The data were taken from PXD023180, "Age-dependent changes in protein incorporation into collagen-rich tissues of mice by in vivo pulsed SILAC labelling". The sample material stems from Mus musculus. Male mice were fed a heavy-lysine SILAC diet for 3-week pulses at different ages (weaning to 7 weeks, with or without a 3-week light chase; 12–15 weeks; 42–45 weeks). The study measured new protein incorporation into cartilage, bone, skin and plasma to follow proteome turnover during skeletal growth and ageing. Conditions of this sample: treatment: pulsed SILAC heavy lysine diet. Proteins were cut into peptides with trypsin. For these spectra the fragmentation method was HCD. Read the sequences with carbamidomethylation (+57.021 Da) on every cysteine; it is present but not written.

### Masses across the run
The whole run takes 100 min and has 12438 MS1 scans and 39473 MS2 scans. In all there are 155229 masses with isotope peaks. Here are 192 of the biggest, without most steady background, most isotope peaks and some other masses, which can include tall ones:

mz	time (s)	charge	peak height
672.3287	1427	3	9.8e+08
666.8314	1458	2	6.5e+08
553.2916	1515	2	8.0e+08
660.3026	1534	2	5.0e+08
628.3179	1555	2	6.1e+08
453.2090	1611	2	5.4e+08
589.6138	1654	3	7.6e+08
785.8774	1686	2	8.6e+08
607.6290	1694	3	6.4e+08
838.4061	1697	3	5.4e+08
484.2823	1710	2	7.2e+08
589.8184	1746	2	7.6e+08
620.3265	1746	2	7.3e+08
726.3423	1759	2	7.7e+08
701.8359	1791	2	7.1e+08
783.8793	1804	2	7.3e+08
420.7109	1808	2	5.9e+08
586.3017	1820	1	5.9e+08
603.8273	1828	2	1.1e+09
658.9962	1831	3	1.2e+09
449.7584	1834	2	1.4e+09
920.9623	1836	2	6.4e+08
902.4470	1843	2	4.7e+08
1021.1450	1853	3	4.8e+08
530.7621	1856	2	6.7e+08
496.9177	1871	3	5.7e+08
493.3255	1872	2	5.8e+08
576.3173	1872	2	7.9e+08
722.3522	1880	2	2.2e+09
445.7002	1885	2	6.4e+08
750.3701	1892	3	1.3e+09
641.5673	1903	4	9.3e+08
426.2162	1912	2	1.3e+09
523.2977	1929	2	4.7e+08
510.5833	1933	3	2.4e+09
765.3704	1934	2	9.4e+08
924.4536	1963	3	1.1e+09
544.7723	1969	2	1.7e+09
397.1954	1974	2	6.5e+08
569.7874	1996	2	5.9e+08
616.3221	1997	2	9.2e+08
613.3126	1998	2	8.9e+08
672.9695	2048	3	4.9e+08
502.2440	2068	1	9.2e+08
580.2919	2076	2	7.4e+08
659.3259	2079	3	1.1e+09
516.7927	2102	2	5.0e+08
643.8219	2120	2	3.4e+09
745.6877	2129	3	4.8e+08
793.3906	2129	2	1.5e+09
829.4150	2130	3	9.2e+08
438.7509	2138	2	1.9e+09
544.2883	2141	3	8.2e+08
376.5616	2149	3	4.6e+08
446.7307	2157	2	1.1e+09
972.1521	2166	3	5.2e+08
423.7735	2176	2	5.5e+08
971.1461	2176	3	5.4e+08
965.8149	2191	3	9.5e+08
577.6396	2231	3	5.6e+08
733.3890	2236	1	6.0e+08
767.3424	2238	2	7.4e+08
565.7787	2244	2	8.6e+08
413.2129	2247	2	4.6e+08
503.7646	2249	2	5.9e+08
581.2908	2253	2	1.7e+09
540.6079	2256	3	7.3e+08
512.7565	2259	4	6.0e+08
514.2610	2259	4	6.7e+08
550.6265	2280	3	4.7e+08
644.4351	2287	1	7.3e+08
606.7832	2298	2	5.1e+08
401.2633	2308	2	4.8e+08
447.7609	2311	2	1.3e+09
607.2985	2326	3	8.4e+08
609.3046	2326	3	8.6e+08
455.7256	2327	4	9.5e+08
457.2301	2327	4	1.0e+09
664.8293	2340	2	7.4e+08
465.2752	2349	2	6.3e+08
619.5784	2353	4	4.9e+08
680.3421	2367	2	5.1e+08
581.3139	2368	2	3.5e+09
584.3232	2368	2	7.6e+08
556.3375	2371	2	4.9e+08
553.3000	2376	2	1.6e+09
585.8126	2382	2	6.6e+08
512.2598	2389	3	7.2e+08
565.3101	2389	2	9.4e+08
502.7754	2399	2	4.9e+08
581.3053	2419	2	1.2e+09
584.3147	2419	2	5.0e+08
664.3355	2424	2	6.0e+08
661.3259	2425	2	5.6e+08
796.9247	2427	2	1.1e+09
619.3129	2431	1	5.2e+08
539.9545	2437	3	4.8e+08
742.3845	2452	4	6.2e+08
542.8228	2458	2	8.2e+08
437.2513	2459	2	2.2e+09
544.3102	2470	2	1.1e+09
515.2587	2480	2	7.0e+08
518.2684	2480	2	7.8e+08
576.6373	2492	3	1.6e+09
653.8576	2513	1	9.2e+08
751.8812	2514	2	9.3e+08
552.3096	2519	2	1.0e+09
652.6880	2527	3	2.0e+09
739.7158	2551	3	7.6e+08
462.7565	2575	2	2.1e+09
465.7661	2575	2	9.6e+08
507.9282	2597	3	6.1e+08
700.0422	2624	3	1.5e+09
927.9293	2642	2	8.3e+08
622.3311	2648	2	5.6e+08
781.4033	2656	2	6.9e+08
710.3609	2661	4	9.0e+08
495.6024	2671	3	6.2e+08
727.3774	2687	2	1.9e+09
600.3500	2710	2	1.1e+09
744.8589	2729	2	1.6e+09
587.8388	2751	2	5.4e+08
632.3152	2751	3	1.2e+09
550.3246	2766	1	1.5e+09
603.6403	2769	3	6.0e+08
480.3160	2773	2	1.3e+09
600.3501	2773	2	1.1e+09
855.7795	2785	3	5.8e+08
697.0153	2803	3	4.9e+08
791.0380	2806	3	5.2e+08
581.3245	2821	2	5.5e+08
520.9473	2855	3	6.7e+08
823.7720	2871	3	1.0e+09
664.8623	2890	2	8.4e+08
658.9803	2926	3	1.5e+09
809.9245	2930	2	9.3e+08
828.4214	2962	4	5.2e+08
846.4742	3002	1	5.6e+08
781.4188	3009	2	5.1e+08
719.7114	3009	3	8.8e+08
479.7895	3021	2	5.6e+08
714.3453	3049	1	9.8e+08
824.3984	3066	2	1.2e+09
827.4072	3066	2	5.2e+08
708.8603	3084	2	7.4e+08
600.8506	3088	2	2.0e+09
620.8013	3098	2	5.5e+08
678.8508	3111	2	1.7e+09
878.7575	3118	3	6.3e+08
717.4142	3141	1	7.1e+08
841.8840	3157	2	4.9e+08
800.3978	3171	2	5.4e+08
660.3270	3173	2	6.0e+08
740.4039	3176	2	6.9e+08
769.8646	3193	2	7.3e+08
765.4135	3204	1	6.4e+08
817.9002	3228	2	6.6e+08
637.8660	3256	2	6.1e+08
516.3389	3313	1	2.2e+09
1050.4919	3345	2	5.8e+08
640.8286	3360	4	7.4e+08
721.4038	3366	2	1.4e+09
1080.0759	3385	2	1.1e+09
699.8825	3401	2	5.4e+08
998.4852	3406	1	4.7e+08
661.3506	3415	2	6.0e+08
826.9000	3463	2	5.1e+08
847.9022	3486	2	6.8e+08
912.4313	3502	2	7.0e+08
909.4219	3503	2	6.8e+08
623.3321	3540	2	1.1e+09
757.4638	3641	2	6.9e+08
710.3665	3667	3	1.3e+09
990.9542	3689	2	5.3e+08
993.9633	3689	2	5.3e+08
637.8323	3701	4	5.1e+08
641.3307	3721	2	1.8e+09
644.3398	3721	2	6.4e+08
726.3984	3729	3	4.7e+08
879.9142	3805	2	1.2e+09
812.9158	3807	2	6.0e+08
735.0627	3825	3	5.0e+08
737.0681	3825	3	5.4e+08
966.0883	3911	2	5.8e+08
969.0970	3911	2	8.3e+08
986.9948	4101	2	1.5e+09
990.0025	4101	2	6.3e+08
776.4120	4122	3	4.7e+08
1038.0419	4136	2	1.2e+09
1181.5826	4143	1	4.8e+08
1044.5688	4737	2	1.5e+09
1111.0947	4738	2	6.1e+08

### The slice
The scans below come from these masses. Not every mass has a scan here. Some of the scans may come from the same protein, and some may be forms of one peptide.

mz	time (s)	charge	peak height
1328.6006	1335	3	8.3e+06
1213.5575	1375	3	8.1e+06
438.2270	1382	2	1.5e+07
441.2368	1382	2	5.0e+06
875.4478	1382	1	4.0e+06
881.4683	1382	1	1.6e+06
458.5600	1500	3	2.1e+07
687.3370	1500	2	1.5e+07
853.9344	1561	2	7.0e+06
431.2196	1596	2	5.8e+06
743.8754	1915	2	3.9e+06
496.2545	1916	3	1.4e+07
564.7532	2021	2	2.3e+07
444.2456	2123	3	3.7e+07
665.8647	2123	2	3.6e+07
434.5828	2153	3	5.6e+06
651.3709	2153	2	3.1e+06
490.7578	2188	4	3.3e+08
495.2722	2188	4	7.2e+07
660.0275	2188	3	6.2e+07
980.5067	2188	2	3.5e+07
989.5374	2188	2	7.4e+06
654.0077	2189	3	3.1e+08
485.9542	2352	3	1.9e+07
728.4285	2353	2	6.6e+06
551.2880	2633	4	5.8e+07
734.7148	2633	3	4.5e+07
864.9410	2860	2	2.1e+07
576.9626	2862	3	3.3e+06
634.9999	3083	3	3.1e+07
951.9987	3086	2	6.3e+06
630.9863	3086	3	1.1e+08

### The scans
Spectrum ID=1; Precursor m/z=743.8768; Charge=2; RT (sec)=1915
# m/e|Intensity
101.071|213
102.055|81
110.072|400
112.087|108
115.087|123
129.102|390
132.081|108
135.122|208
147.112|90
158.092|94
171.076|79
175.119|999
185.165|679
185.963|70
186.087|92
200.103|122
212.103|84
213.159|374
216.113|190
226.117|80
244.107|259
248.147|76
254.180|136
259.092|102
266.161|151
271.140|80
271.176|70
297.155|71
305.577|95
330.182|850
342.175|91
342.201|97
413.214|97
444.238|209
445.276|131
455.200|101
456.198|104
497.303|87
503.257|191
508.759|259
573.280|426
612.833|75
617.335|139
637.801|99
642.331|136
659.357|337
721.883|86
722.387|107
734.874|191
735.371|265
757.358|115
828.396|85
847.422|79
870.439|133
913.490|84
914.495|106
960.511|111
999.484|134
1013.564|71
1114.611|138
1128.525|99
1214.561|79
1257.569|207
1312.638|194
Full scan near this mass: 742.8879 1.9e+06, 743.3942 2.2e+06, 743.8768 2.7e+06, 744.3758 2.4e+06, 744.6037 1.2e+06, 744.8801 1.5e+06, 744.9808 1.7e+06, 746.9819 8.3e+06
Top hit: LVEEELDRAQER
How sure: 0.99
Protein: Tropomyosin alpha-1 chain (Tpm1, P58771) (or a close relative)
Assigned peaks: 175.119 [y1+], 503.257 [y4+], 659.357 [y5+], 444.238 [y7++], 508.759 [y8++], 573.280 [y9++], 637.801 [y10++], 213.159 [b2+], 342.201 [b3+], 828.396 [b7+], 1312.638 [b11+], 158.092 [y1-NH3+], 642.331 [y5-NH3+], 757.358 [y6-NH3+], 870.439 [y7-NH3+], 999.484 [y8-NH3+], 1128.525 [y9-NH3+], 1257.569 [y10-NH3+], 185.165 [a2+], 734.874 [parent-H2O++], 735.371 [parent-NH3++], 200.103 [AQ internal], 259.092 [EE internal], 101.071 [immonium Q], 102.055 [immonium E], 112.087 [immonium R-NH3]

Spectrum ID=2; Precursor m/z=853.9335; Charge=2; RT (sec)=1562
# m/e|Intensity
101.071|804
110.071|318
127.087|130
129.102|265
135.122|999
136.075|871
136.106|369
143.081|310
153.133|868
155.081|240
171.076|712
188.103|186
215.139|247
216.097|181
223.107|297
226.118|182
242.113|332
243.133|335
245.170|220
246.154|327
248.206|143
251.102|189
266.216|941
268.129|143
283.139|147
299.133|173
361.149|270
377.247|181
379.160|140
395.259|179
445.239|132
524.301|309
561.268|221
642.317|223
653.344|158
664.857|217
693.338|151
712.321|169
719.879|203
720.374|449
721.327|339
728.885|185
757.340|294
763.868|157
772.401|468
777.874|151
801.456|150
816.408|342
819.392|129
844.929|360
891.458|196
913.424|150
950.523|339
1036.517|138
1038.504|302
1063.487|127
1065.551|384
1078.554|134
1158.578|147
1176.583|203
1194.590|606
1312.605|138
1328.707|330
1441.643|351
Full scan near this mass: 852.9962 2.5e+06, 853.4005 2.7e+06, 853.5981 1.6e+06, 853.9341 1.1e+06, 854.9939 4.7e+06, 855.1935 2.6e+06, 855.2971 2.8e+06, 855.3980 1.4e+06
Top hit: YSQK[Label:13C(6)]EDK[Label:13C(6)]YEEEIK[Label:13C(6)]
How sure: 0.99
Protein: Tropomyosin alpha-1 chain (Tpm1, P58771) (or a close relative)
Assigned peaks: 153.133 [y1+], 266.216 [y2+], 395.259 [y3+], 524.301 [y4+], 653.344 [y5+], 816.408 [y6+], 950.523 [y7+], 1065.551 [y8+], 1194.590 [y9+], 1328.707 [y10+], 664.857 [y10++], 728.885 [y11++], 772.401 [y12++], 251.102 [b2+], 379.160 [b3+], 642.317 [b5+], 757.340 [b6+], 891.458 [b7+], 1312.605 [b10+], 1441.643 [b11+], 721.327 [b11++], 777.874 [b12++], 135.122 [y1-H2O+], 136.106 [y1-NH3+], 248.206 [y2-H2O+], 377.247 [y3-H2O+], 1176.583 [y9-H2O+], 719.879 [y11-H2O++], 720.374 [y11-NH3++], 361.149 [b3-H2O+], 1036.517 [b8-H2O+], 712.321 [b11-H2O++], 223.107 [a2+], 844.929 [parent-H2O++], 188.103 [SQ-CO internal], 215.139 [EI-CO internal], 216.097 [SQ internal], 243.133 [EI internal], 101.071 [immonium Q], 136.075 [immonium Y]

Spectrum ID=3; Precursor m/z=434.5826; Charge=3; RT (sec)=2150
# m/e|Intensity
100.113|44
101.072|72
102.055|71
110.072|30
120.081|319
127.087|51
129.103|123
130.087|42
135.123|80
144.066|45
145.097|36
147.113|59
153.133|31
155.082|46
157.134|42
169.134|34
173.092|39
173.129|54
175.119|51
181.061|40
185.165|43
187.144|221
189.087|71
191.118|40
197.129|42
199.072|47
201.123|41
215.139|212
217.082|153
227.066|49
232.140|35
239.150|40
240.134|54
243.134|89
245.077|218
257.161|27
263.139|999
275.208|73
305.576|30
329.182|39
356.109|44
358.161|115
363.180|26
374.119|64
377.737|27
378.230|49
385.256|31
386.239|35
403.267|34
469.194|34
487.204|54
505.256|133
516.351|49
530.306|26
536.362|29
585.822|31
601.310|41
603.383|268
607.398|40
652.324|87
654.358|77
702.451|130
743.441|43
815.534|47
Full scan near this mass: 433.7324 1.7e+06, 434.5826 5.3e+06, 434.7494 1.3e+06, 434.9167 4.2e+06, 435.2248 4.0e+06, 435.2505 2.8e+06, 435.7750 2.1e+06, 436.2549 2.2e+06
Top hit: LEDELVSLQKK
How sure: 0.99
Protein: Tropomyosin alpha-1 chain (Tpm1, P58771)
Assigned peaks: 147.113 [y1+], 275.208 [y2+], 403.267 [y3+], 516.351 [y4+], 603.383 [y5+], 702.451 [y6+], 815.534 [y7+], 530.306 [y9++], 243.134 [b2+], 358.161 [b3+], 487.204 [b4+], 129.103 [y1-H2O+], 130.087 [y1-NH3+], 385.256 [y3-H2O+], 386.239 [y3-NH3+], 585.822 [y10-H2O++], 469.194 [b4-H2O+], 215.139 [a2+], 329.182 [SLQ internal], 356.109 [EDE-H2O internal], 374.119 [EDE internal], 101.072 [immonium Q], 102.055 [immonium E]

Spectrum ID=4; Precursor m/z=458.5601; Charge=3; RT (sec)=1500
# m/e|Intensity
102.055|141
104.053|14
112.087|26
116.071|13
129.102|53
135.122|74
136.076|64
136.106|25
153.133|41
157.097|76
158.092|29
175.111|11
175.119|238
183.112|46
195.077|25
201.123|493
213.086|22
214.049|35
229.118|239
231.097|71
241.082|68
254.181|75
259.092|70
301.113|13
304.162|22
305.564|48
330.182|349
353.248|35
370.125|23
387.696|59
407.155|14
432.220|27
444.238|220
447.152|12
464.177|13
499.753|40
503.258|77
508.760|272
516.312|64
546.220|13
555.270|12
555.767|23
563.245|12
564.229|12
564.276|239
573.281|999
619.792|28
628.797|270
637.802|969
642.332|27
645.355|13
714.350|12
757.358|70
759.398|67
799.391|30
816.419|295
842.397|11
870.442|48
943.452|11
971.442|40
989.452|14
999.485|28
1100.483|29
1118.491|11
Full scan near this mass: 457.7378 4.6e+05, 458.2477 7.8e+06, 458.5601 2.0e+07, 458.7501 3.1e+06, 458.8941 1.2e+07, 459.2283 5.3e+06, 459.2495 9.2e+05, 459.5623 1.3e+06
Relative to scan 1, the neutral mass is about 113.08 Da lighter. Recurring here: that scan's y1+, y4+, y7++, y8++, y9++ and y10++. Shifted by that mass: scan 1's b3+ to 229.118 (b2+ here).
Top hit: VEEELDRAQER
How sure: 0.99
Protein: Tropomyosin alpha-1 chain (Tpm1, P58771) (or a close relative)
Assigned peaks: 175.119 [y1+], 304.162 [y2+], 432.220 [y3+], 503.258 [y4+], 330.182 [y5++], 387.696 [y6++], 444.238 [y7++], 508.760 [y8++], 573.281 [y9++], 637.802 [y10++], 229.118 [b2+], 158.092 [y1-NH3+], 642.332 [y5-NH3+], 757.358 [y6-NH3+], 870.442 [y7-NH3+], 999.485 [y8-NH3+], 499.753 [y8-H2O++], 564.276 [y9-H2O++], 628.797 [y10-H2O++], 201.123 [a2+], 231.097 [EE-CO internal], 241.082 [EE-H2O internal], 259.092 [EE internal], 102.055 [immonium E], 112.087 [immonium R-NH3]

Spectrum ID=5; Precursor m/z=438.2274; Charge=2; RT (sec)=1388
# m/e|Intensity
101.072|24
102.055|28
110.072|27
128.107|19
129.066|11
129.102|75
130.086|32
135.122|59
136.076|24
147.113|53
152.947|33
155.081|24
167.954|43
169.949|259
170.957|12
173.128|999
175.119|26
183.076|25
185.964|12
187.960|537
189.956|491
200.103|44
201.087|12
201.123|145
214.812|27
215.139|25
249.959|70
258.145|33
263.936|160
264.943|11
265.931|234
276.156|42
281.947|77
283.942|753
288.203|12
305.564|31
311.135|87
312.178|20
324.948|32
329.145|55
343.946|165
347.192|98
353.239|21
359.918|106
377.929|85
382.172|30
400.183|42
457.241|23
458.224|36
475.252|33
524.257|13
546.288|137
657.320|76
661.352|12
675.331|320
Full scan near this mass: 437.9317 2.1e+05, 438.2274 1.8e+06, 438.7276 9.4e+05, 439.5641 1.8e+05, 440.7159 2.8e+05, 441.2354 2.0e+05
Top hit: SLEAQAEK
How sure: 0.99
Protein: Tropomyosin alpha-1 chain (Tpm1, P58771) (or a close relative)
Assigned peaks: 147.113 [y1+], 276.156 [y2+], 347.192 [y3+], 475.252 [y4+], 546.288 [y5+], 675.331 [y6+], 201.123 [b2+], 129.102 [y1-H2O+], 130.086 [y1-NH3+], 258.145 [y2-H2O+], 457.241 [y4-H2O+], 458.224 [y4-NH3+], 657.320 [y6-H2O+], 173.128 [a2+], 311.135 [EAQ-H2O internal], 329.145 [EAQ internal], 400.183 [EAQA internal], 101.072 [immonium Q], 102.055 [immonium E]

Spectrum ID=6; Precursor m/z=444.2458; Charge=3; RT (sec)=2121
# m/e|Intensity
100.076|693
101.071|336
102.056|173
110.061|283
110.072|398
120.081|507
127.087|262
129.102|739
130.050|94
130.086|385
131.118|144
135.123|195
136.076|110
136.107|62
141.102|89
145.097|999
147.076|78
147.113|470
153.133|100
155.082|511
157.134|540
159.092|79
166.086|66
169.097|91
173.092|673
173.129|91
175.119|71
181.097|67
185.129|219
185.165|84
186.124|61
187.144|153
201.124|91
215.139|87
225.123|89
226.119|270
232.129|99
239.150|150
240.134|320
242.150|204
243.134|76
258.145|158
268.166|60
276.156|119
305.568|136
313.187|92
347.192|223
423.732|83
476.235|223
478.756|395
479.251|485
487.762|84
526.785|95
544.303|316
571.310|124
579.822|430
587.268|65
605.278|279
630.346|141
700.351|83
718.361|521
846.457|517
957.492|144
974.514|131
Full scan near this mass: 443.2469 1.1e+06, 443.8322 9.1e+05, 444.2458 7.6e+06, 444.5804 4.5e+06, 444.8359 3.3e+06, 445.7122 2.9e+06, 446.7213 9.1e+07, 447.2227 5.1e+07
Top hit: ATALQKLEEAEK
How sure: 0.99
Protein: Tropomyosin alpha-1 chain (Tpm1, P58771) (or a close relative)
Assigned peaks: 147.113 [y1+], 276.156 [y2+], 347.192 [y3+], 476.235 [y4+], 605.278 [y5+], 718.361 [y6+], 846.457 [y7+], 423.732 [y7++], 974.514 [y8+], 487.762 [y8++], 544.303 [y9++], 579.822 [y10++], 630.346 [y11++], 173.092 [b2+], 129.102 [y1-H2O+], 130.086 [y1-NH3+], 258.145 [y2-H2O+], 587.268 [y5-H2O+], 700.351 [y6-H2O+], 957.492 [y8-NH3+], 478.756 [y8-H2O++], 479.251 [y8-NH3++], 571.310 [y10-NH3++], 155.082 [b2-H2O+], 226.119 [b3-H2O+], 145.097 [a2+], 157.134 [AL-CO internal], 185.129 [AL internal], 215.139 [LE-CO internal], 225.123 [LE-H2O internal], 242.150 [LQ internal], 243.134 [LE internal], 313.187 [ALQ internal], 101.071 [immonium Q], 102.056 [immonium E]

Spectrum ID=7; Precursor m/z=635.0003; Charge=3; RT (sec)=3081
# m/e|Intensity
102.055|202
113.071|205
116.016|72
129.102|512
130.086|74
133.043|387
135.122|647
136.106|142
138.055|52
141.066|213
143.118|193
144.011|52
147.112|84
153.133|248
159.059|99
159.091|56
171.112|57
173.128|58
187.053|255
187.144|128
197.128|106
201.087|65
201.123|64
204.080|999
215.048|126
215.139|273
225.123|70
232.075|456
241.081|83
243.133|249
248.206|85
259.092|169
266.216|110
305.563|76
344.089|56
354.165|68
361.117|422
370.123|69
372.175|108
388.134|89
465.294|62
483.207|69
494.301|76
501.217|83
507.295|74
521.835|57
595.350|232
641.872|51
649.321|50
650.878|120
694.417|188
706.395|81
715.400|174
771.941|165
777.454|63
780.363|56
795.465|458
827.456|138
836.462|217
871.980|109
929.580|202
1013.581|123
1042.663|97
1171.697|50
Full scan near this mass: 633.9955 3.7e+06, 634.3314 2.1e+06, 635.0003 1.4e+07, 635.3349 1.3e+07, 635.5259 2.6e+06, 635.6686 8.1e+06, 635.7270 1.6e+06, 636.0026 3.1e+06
Top hit: CAELEEELK[Label:13C(6)]TVTNNLK[Label:13C(6)]
How sure: 0.99
Protein: Tropomyosin alpha-1 chain (Tpm1, P58771)
Assigned peaks: 153.133 [y1+], 266.216 [y2+], 494.301 [y4+], 595.350 [y5+], 694.417 [y6+], 795.465 [y7+], 929.580 [y8+], 465.294 [y8++], 1042.663 [y9+], 521.835 [y9++], 1171.697 [y10+], 650.878 [y11++], 715.400 [y12++], 771.941 [y13++], 836.462 [y14++], 871.980 [y15++], 232.075 [b2+], 361.117 [b3+], 135.122 [y1-H2O+], 136.106 [y1-NH3+], 248.206 [y2-H2O+], 777.454 [y7-H2O+], 641.872 [y11-H2O++], 706.395 [y12-H2O++], 827.456 [y14-H2O++], 133.043 [a1+], 204.080 [a2+], 173.128 [TV-CO internal], 201.087 [AE internal], 201.123 [TV internal], 215.139 [EL-CO internal], 225.123 [EL-H2O internal], 241.081 [EE-H2O internal], 243.133 [EL internal], 259.092 [EE internal], 354.165 [ELE-H2O internal], 370.123 [EEE-H2O internal], 372.175 [ELE internal], 388.134 [EEE internal], 501.217 [ELEE internal], 102.055 [immonium E]

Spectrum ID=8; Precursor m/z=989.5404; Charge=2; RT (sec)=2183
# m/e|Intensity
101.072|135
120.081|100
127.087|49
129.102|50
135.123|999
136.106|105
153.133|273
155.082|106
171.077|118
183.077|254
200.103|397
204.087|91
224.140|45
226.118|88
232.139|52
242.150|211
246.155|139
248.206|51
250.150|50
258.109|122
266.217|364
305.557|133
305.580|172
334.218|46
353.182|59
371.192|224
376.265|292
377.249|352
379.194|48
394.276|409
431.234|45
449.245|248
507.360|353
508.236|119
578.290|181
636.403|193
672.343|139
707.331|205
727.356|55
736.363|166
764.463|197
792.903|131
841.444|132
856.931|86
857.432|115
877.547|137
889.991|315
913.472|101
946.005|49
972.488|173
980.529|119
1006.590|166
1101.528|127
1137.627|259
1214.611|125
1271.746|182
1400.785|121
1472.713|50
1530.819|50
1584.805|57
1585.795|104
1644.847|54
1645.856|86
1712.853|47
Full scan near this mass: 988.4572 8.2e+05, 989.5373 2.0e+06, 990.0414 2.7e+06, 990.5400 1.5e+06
Top hit: AQK[Label:13C(6)]DEEK[Label:13C(6)]MEIQEIQLK[Label:13C(6)]
How sure: 0.99
Protein: Tropomyosin alpha-1 chain (Tpm1, P58771)
Assigned peaks: 153.133 [y1+], 266.217 [y2+], 394.276 [y3+], 507.360 [y4+], 636.403 [y5+], 764.463 [y6+], 877.547 [y7+], 1006.590 [y8+], 1137.627 [y9+], 1271.746 [y10+], 1400.785 [y11+], 1644.847 [y13+], 889.991 [y14++], 200.103 [b2+], 334.218 [b3+], 449.245 [b4+], 578.290 [b5+], 707.331 [b6+], 841.444 [b7+], 972.488 [b8+], 1101.528 [b9+], 1214.611 [b10+], 736.363 [b12++], 1584.805 [b13+], 792.903 [b13++], 1712.853 [b14+], 856.931 [b14++], 913.472 [b15++], 135.123 [y1-H2O+], 136.106 [y1-NH3+], 248.206 [y2-H2O+], 376.265 [y3-H2O+], 377.249 [y3-NH3+], 183.077 [b2-NH3+], 431.234 [b4-H2O+], 727.356 [b12-H2O++], 980.529 [parent-H2O++], 242.150 [IQ internal], 250.150 [K[Label:13C(6)]D internal], 258.109 [QE internal], 353.182 [EIQ-H2O internal], 371.192 [EIQ internal], 379.194 [K[Label:13C(6)]DE internal], 508.236 [K[Label:13C(6)]DEE internal], 101.072 [immonium Q], 857.432 [b14++ 13C], 1585.795 [b13+ 13C], 1645.856 [y13+ 13C]

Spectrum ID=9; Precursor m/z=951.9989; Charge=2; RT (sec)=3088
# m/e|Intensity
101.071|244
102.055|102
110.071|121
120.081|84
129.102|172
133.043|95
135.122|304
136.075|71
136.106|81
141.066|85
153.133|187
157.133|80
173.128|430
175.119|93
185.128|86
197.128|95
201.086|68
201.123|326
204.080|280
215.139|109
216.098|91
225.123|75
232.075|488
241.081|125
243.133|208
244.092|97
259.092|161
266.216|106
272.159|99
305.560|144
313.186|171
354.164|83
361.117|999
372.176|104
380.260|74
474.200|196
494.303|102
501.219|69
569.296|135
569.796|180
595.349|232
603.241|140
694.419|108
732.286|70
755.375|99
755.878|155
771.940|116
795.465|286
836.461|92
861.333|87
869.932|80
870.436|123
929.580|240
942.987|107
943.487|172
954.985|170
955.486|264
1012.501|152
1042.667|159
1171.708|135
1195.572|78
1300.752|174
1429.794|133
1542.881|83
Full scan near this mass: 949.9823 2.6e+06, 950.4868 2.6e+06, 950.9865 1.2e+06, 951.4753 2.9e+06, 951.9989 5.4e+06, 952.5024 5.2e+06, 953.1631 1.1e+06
The same neutral mass as scan 7, in a different charge state and at about the same time. Recurring here: that scan's y5+, y6+, y7+, y8+, y9+, y10+, y13++ and y14++.
Top hit: CAELEEELK[Label:13C(6)]TVTNNLK[Label:13C(6)]
How sure: 0.99
Protein: Tropomyosin alpha-1 chain (Tpm1, P58771)
Assigned peaks: 153.133 [y1+], 266.216 [y2+], 380.260 [y3+], 494.303 [y4+], 595.349 [y5+], 694.419 [y6+], 795.465 [y7+], 929.580 [y8+], 1042.667 [y9+], 1171.708 [y10+], 1300.752 [y11+], 1429.794 [y12+], 1542.881 [y13+], 771.940 [y13++], 836.461 [y14++], 232.075 [b2+], 361.117 [b3+], 474.200 [b4+], 603.241 [b5+], 732.286 [b6+], 861.333 [b7+], 135.122 [y1-H2O+], 136.106 [y1-NH3+], 133.043 [a1+], 204.080 [a2+], 942.987 [parent-H2O++], 943.487 [parent-NH3++], 173.128 [TV-CO internal], 201.086 [AE internal], 201.123 [TV internal], 215.139 [EL-CO internal], 216.098 [TN internal], 225.123 [EL-H2O internal], 241.081 [EE-H2O internal], 243.133 [EL internal], 259.092 [EE internal], 354.164 [ELE-H2O internal], 372.176 [ELE internal], 501.219 [ELEE internal], 102.055 [immonium E]

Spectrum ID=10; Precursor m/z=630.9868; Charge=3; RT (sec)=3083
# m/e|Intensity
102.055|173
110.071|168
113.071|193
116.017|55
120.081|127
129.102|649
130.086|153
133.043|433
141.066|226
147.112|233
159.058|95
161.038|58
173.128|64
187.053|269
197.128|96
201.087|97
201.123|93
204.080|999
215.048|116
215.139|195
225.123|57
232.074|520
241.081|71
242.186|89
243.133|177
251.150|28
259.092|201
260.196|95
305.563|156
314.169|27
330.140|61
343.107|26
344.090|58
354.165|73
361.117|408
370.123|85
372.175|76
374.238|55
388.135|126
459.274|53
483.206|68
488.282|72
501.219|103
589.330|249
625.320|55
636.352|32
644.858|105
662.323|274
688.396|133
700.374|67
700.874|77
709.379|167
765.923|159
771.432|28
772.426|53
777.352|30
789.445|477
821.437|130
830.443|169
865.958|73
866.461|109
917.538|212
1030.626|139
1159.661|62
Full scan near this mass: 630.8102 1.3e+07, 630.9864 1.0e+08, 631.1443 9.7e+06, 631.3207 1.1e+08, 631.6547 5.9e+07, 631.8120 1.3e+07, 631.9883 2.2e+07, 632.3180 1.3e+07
Compared with scan 7, the neutral mass is about 12.04 Da lighter. Shared peaks include scan 7's b2+ and b3+. Moved by the same mass, divided by the ion's charge: scan 7's y8+ to 917.538, y8++ to 459.274, y9+ to 1030.626, y10+ to 1159.661, y11++ to 644.858.
Top hit: CAELEEELKTVTNNLK
How sure: 0.99
Protein: Tropomyosin alpha-1 chain (Tpm1, P58771)
Assigned peaks: 147.112 [y1+], 260.196 [y2+], 374.238 [y3+], 488.282 [y4+], 589.330 [y5+], 688.396 [y6+], 789.445 [y7+], 917.538 [y8+], 459.274 [y8++], 1030.626 [y9+], 1159.661 [y10+], 644.858 [y11++], 709.379 [y12++], 765.923 [y13++], 830.443 [y14++], 865.958 [y15++], 232.074 [b2+], 361.117 [b3+], 129.102 [y1-H2O+], 130.086 [y1-NH3+], 242.186 [y2-H2O+], 771.432 [y7-H2O+], 772.426 [y7-NH3+], 700.374 [y12-H2O++], 821.437 [y14-H2O++], 343.107 [b3-H2O+], 133.043 [a1+], 204.080 [a2+], 173.128 [TV-CO internal], 201.087 [AE internal], 201.123 [TV internal], 215.139 [EL-CO internal], 225.123 [EL-H2O internal], 241.081 [EE-H2O internal], 243.133 [EL internal], 259.092 [EE internal], 314.169 [AEL internal], 330.140 [TNN internal], 354.165 [ELE-H2O internal], 370.123 [EEE-H2O internal], 372.175 [ELE internal], 388.135 [EEE internal], 501.219 [ELEE internal], 102.055 [immonium E], 700.874 [y12-H2O++ 13C], 866.461 [y15++ 13C]

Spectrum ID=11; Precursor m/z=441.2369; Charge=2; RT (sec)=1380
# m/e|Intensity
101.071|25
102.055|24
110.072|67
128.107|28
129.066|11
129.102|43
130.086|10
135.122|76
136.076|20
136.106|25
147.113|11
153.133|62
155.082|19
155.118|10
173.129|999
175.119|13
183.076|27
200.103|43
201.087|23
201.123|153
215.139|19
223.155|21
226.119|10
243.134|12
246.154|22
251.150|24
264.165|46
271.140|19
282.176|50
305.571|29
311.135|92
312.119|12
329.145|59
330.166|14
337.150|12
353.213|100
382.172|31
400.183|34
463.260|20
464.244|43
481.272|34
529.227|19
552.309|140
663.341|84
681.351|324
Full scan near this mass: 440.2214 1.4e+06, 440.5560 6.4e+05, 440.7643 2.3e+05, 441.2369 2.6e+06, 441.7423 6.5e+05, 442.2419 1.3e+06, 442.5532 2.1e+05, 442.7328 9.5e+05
Compared with scan 5, the neutral mass is about 6.02 Da heavier. Recurring here: that scan's b2+. Moved by the same mass: scan 5's y1+ to 153.133, y2+ to 282.176, y3+ to 353.213, y4+ to 481.272, y5+ to 552.309.
Top hit: SLEAQAEK[Label:13C(6)]
How sure: 0.99
Protein: Tropomyosin alpha-1 chain (Tpm1, P58771) (or a close relative)
Assigned peaks: 153.133 [y1+], 282.176 [y2+], 353.213 [y3+], 481.272 [y4+], 552.309 [y5+], 681.351 [y6+], 201.123 [b2+], 330.166 [b3+], 135.122 [y1-H2O+], 136.106 [y1-NH3+], 264.165 [y2-H2O+], 463.260 [y4-H2O+], 464.244 [y4-NH3+], 663.341 [y6-H2O+], 173.129 [a2+], 183.076 [EA-H2O internal], 200.103 [AQ internal], 201.087 [EA internal], 215.139 [LE-CO internal], 243.134 [LE internal], 271.140 [AQA internal], 311.135 [EAQ-H2O internal], 329.145 [EAQ internal], 400.183 [EAQA internal], 101.071 [immonium Q], 102.055 [immonium E]

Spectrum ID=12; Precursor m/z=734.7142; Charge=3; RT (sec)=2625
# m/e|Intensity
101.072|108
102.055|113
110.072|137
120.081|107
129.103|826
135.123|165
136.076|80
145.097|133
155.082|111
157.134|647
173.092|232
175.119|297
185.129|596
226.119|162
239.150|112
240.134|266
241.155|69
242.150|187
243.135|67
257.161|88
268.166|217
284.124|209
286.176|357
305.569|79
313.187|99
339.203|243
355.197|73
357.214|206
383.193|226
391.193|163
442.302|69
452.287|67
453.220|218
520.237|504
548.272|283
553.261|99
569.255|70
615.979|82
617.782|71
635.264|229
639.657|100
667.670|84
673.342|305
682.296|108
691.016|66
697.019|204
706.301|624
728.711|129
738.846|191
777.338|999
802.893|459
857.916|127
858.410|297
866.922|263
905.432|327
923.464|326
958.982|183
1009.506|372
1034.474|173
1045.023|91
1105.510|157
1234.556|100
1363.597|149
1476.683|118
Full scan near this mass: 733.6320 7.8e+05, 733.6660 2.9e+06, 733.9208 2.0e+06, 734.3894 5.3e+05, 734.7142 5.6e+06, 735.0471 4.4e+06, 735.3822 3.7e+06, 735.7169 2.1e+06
Top hit: LATALQKLEEAEKAADESER
How sure: 0.99
Protein: Tropomyosin alpha-1 chain (Tpm1, P58771) (or a close relative)
Assigned peaks: 175.119 [y1+], 391.193 [y3+], 520.237 [y4+], 635.264 [y5+], 706.301 [y6+], 777.338 [y7+], 905.432 [y8+], 453.220 [y8++], 1034.474 [y9+], 1105.510 [y10+], 553.261 [y10++], 1234.556 [y11+], 617.782 [y11++], 1363.597 [y12+], 682.296 [y12++], 1476.683 [y13+], 738.846 [y13++], 802.893 [y14++], 866.922 [y15++], 923.464 [y16++], 958.982 [y17++], 639.657 [y17+++], 1009.506 [y18++], 673.342 [y18+++], 1045.023 [y19++], 697.019 [y19+++], 185.129 [b2+], 286.176 [b3+], 357.214 [b4+], 857.916 [y15-H2O++], 858.410 [y15-NH3++], 268.166 [b3-H2O+], 339.203 [b4-H2O+], 452.287 [b5-H2O+], 157.134 [a2+], 728.711 [parent-H2O+++], 145.097 [AT-CO internal], 155.082 [AT-H2O internal], 173.092 [AT internal], 242.150 [LQ internal], 243.135 [LE internal], 257.161 [QK internal], 313.187 [ALQ internal], 101.072 [immonium Q], 102.055 [immonium E]

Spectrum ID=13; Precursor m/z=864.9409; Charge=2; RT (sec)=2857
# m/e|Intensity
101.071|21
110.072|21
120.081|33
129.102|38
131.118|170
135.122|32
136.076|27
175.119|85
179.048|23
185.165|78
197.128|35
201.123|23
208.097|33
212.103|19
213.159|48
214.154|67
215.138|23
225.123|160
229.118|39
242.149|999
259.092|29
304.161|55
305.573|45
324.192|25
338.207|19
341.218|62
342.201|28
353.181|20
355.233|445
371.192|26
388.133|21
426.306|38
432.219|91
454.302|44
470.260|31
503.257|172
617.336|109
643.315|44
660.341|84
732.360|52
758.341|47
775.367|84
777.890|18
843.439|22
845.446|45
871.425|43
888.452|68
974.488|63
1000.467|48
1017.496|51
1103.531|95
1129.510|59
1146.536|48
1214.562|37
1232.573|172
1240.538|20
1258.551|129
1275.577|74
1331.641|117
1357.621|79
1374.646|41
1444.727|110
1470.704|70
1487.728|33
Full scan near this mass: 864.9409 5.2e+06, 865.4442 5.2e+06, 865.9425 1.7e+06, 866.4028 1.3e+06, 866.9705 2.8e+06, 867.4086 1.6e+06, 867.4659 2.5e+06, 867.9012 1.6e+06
Relative to scan 4, the neutral mass is about 355.21 Da heavier. The peaks in common include scan 4's y1+, y2+, y3+ and y4+.
Top hit: IQLVEEELDR[Deamidated]AQER
How sure: 0.90
Protein: Tropomyosin alpha-1 chain (Tpm1, P58771) (or a close relative)
Assigned peaks: 175.119 [y1+], 304.161 [y2+], 432.219 [y3+], 503.257 [y4+], 660.341 [y5+], 775.367 [y6+], 888.452 [y7+], 1017.496 [y8+], 1146.536 [y9+], 1275.577 [y10+], 1374.646 [y11+], 1487.728 [y12+], 242.149 [b2+], 355.233 [b3+], 454.302 [b4+], 777.890 [b13++], 643.315 [y5-NH3+], 758.341 [y6-NH3+], 871.425 [y7-NH3+], 1000.467 [y8-NH3+], 1129.510 [y9-NH3+], 1258.551 [y10-NH3+], 1357.621 [y11-NH3+], 1470.704 [y12-NH3+], 225.123 [b2-NH3+], 338.207 [b3-NH3+], 214.154 [a2+], 426.306 [a4+], 185.165 [LV-CO internal], 201.123 [VE-CO internal], 213.159 [LV internal], 229.118 [VE internal], 259.092 [EE internal], 324.192 [LVE-H2O internal], 341.218 [QLV internal], 342.201 [LVE internal], 388.133 [EEE internal], 470.260 [QLVE internal], 101.071 [immonium Q]

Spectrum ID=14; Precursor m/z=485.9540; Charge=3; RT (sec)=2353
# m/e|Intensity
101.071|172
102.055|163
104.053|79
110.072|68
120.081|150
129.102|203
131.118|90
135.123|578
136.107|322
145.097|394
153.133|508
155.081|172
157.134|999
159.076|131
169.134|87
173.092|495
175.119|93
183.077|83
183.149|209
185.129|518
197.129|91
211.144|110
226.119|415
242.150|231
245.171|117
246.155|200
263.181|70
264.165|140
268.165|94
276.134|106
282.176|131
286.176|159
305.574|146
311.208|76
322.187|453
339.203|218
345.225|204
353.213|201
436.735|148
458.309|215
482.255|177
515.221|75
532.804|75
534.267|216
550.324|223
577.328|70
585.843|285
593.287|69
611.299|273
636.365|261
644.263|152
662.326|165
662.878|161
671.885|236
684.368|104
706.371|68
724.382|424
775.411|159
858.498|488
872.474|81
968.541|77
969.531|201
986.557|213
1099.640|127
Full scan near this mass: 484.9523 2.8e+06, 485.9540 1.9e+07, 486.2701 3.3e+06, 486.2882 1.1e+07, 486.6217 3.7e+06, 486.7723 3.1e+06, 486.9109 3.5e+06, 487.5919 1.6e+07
Against scan 12, this peptide measures about 746.28 Da lighter. Recurring here: that scan's b2+ and b3+. Shifted by that mass, divided by the ion's charge: that scan's y16++ to 550.324 (y9++ here), y17++ to 585.843 (y10++ here), y18++ to 636.365 (y11++ here), y19++ to 671.885 (y12++ here).
Top hit: LATALQK[Label:13C(6)]LEEAEK[Label:13C(6)]
How sure: 0.99
Protein: Tropomyosin alpha-1 chain (Tpm1, P58771) (or a close relative)
Assigned peaks: 153.133 [y1+], 282.176 [y2+], 353.213 [y3+], 482.255 [y4+], 611.299 [y5+], 724.382 [y6+], 858.498 [y7+], 986.557 [y8+], 1099.640 [y9+], 550.324 [y9++], 585.843 [y10++], 636.365 [y11++], 671.885 [y12++], 185.129 [b2+], 286.176 [b3+], 135.123 [y1-H2O+], 136.107 [y1-NH3+], 264.165 [y2-H2O+], 593.287 [y5-H2O+], 706.371 [y6-H2O+], 968.541 [y8-H2O+], 969.531 [y8-NH3+], 577.328 [y10-NH3++], 662.878 [y12-H2O++], 268.165 [b3-H2O+], 339.203 [b4-H2O+], 157.134 [a2+], 145.097 [AT-CO internal], 155.081 [AT-H2O internal], 173.092 [AT internal], 242.150 [LQ internal], 263.181 [QK[Label:13C(6)] internal], 101.071 [immonium Q], 102.055 [immonium E]

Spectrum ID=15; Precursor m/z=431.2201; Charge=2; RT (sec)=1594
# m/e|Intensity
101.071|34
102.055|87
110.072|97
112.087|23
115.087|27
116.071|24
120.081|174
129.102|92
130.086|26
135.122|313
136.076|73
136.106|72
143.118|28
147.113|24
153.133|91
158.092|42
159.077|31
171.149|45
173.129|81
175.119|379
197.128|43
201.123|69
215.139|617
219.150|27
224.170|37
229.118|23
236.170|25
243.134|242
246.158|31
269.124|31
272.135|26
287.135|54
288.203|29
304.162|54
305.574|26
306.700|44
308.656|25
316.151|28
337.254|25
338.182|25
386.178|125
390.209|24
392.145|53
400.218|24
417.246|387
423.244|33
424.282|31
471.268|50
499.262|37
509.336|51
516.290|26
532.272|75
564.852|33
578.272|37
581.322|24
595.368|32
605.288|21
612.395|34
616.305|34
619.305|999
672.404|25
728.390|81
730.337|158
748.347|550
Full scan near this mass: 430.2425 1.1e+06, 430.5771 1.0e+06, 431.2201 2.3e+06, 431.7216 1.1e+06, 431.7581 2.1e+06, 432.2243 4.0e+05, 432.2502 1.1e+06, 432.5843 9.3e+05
Top hit: IESDLER
How sure: 0.99
Protein: Tropomyosin alpha-1 chain (Tpm1, P58771)
Assigned peaks: 175.119 [y1+], 304.162 [y2+], 417.246 [y3+], 532.272 [y4+], 619.305 [y5+], 748.347 [y6+], 243.134 [b2+], 158.092 [y1-NH3+], 287.135 [y2-NH3+], 400.218 [y3-NH3+], 730.337 [y6-H2O+], 215.139 [a2+], 201.123 [DL-CO internal], 229.118 [DL internal], 316.151 [SDL internal], 102.055 [immonium E], 112.087 [immonium R-NH3]

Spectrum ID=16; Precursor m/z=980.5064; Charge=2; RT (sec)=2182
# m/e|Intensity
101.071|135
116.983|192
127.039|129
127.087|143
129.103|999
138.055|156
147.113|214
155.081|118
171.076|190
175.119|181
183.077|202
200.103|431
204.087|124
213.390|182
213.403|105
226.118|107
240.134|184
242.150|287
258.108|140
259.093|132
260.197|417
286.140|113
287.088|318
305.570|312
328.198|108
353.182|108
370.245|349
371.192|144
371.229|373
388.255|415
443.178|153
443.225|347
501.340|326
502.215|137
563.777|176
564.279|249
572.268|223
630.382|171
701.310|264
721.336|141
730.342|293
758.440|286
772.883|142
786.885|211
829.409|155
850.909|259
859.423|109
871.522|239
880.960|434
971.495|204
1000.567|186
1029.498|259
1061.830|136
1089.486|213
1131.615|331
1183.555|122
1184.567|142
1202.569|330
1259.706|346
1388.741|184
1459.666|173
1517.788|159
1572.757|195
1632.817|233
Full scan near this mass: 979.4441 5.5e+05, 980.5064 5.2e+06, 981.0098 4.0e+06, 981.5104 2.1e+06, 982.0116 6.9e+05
Top hit: AQKDEEKMEIQEIQLK
How sure: 0.99
Protein: Tropomyosin alpha-1 chain (Tpm1, P58771)
Assigned peaks: 147.113 [y1+], 260.197 [y2+], 388.255 [y3+], 501.340 [y4+], 630.382 [y5+], 758.440 [y6+], 871.522 [y7+], 1000.567 [y8+], 1131.615 [y9+], 1259.706 [y10+], 1388.741 [y11+], 1517.788 [y12+], 1632.817 [y13+], 880.960 [y14++], 200.103 [b2+], 328.198 [b3+], 443.225 [b4+], 572.268 [b5+], 701.310 [b6+], 829.409 [b7+], 1089.486 [b9+], 1202.569 [b10+], 1459.666 [b12+], 730.342 [b12++], 1572.757 [b13+], 786.885 [b13++], 850.909 [b14++], 129.103 [y1-H2O+], 370.245 [y3-H2O+], 371.229 [y3-NH3+], 183.077 [b2-NH3+], 1184.567 [b10-H2O+], 721.336 [b12-H2O++], 971.495 [parent-H2O++], 242.150 [IQ internal], 258.108 [QE internal], 259.093 [EE internal], 353.182 [EIQ-H2O internal], 371.192 [EIQ internal], 502.215 [KDEE internal], 101.071 [immonium Q]

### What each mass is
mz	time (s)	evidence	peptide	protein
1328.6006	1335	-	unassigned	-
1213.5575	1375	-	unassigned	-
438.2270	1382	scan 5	SLEAQAEK	Tpm1 (or a close relative)
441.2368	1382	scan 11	SLEAQAEK[Label:13C(6)]	Tpm1 (or a close relative)
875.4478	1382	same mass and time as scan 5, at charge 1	SLEAQAEK	Tpm1 (or a close relative)
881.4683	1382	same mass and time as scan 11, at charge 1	SLEAQAEK[Label:13C(6)]	Tpm1 (or a close relative)
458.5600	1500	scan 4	VEEELDRAQER	Tpm1 (or a close relative)
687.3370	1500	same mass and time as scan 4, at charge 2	VEEELDRAQER	Tpm1 (or a close relative)
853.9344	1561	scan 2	YSQK[Label:13C(6)]EDK[Label:13C(6)]YEEEIK[Label:13C(6)]	Tpm1 (or a close relative)
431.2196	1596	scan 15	IESDLER	Tpm1
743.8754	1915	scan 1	LVEEELDRAQER	Tpm1 (or a close relative)
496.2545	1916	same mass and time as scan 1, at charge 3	LVEEELDRAQER	Tpm1 (or a close relative)
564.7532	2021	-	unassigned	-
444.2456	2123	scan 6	ATALQKLEEAEK	Tpm1 (or a close relative)
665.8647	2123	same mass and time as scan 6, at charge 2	ATALQKLEEAEK	Tpm1 (or a close relative)
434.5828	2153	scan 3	LEDELVSLQKK	Tpm1
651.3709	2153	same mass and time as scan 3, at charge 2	LEDELVSLQKK	Tpm1
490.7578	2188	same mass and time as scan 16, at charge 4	AQKDEEKMEIQEIQLK	Tpm1
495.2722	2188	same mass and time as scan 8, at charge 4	AQK[Label:13C(6)]DEEK[Label:13C(6)]MEIQEIQLK[Label:13C(6)]	Tpm1
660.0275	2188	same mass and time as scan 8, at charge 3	AQK[Label:13C(6)]DEEK[Label:13C(6)]MEIQEIQLK[Label:13C(6)]	Tpm1
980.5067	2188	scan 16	AQKDEEKMEIQEIQLK	Tpm1
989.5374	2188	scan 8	AQK[Label:13C(6)]DEEK[Label:13C(6)]MEIQEIQLK[Label:13C(6)]	Tpm1
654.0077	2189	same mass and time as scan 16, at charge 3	AQKDEEKMEIQEIQLK	Tpm1
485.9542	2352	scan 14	LATALQK[Label:13C(6)]LEEAEK[Label:13C(6)]	Tpm1 (or a close relative)
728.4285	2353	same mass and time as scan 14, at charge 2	LATALQK[Label:13C(6)]LEEAEK[Label:13C(6)]	Tpm1 (or a close relative)
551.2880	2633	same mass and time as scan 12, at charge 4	LATALQKLEEAEKAADESER	Tpm1 (or a close relative)
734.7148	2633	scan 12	LATALQKLEEAEKAADESER	Tpm1 (or a close relative)
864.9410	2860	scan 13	IQLVEEELDR[Deamidated]AQER	Tpm1 (or a close relative)
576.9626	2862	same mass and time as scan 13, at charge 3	IQLVEEELDR[Deamidated]AQER	Tpm1 (or a close relative)
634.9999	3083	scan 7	CAELEEELK[Label:13C(6)]TVTNNLK[Label:13C(6)]	Tpm1
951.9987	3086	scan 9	CAELEEELK[Label:13C(6)]TVTNNLK[Label:13C(6)]	Tpm1
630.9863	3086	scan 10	CAELEEELKTVTNNLK	Tpm1

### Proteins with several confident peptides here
- Scans 1, 2, 3, 4, 5, 6, 7, 8, 9, 10, 11, 12, 13, 14, 15 and 16: 12 peptides of Tropomyosin alpha-1 chain (Tpm1, P58771). These scans cover residues 39-49, 92-125, 134-149, 172-178 and 190-226 of its 284 residues. 8 of the peptides could also come from a close relative.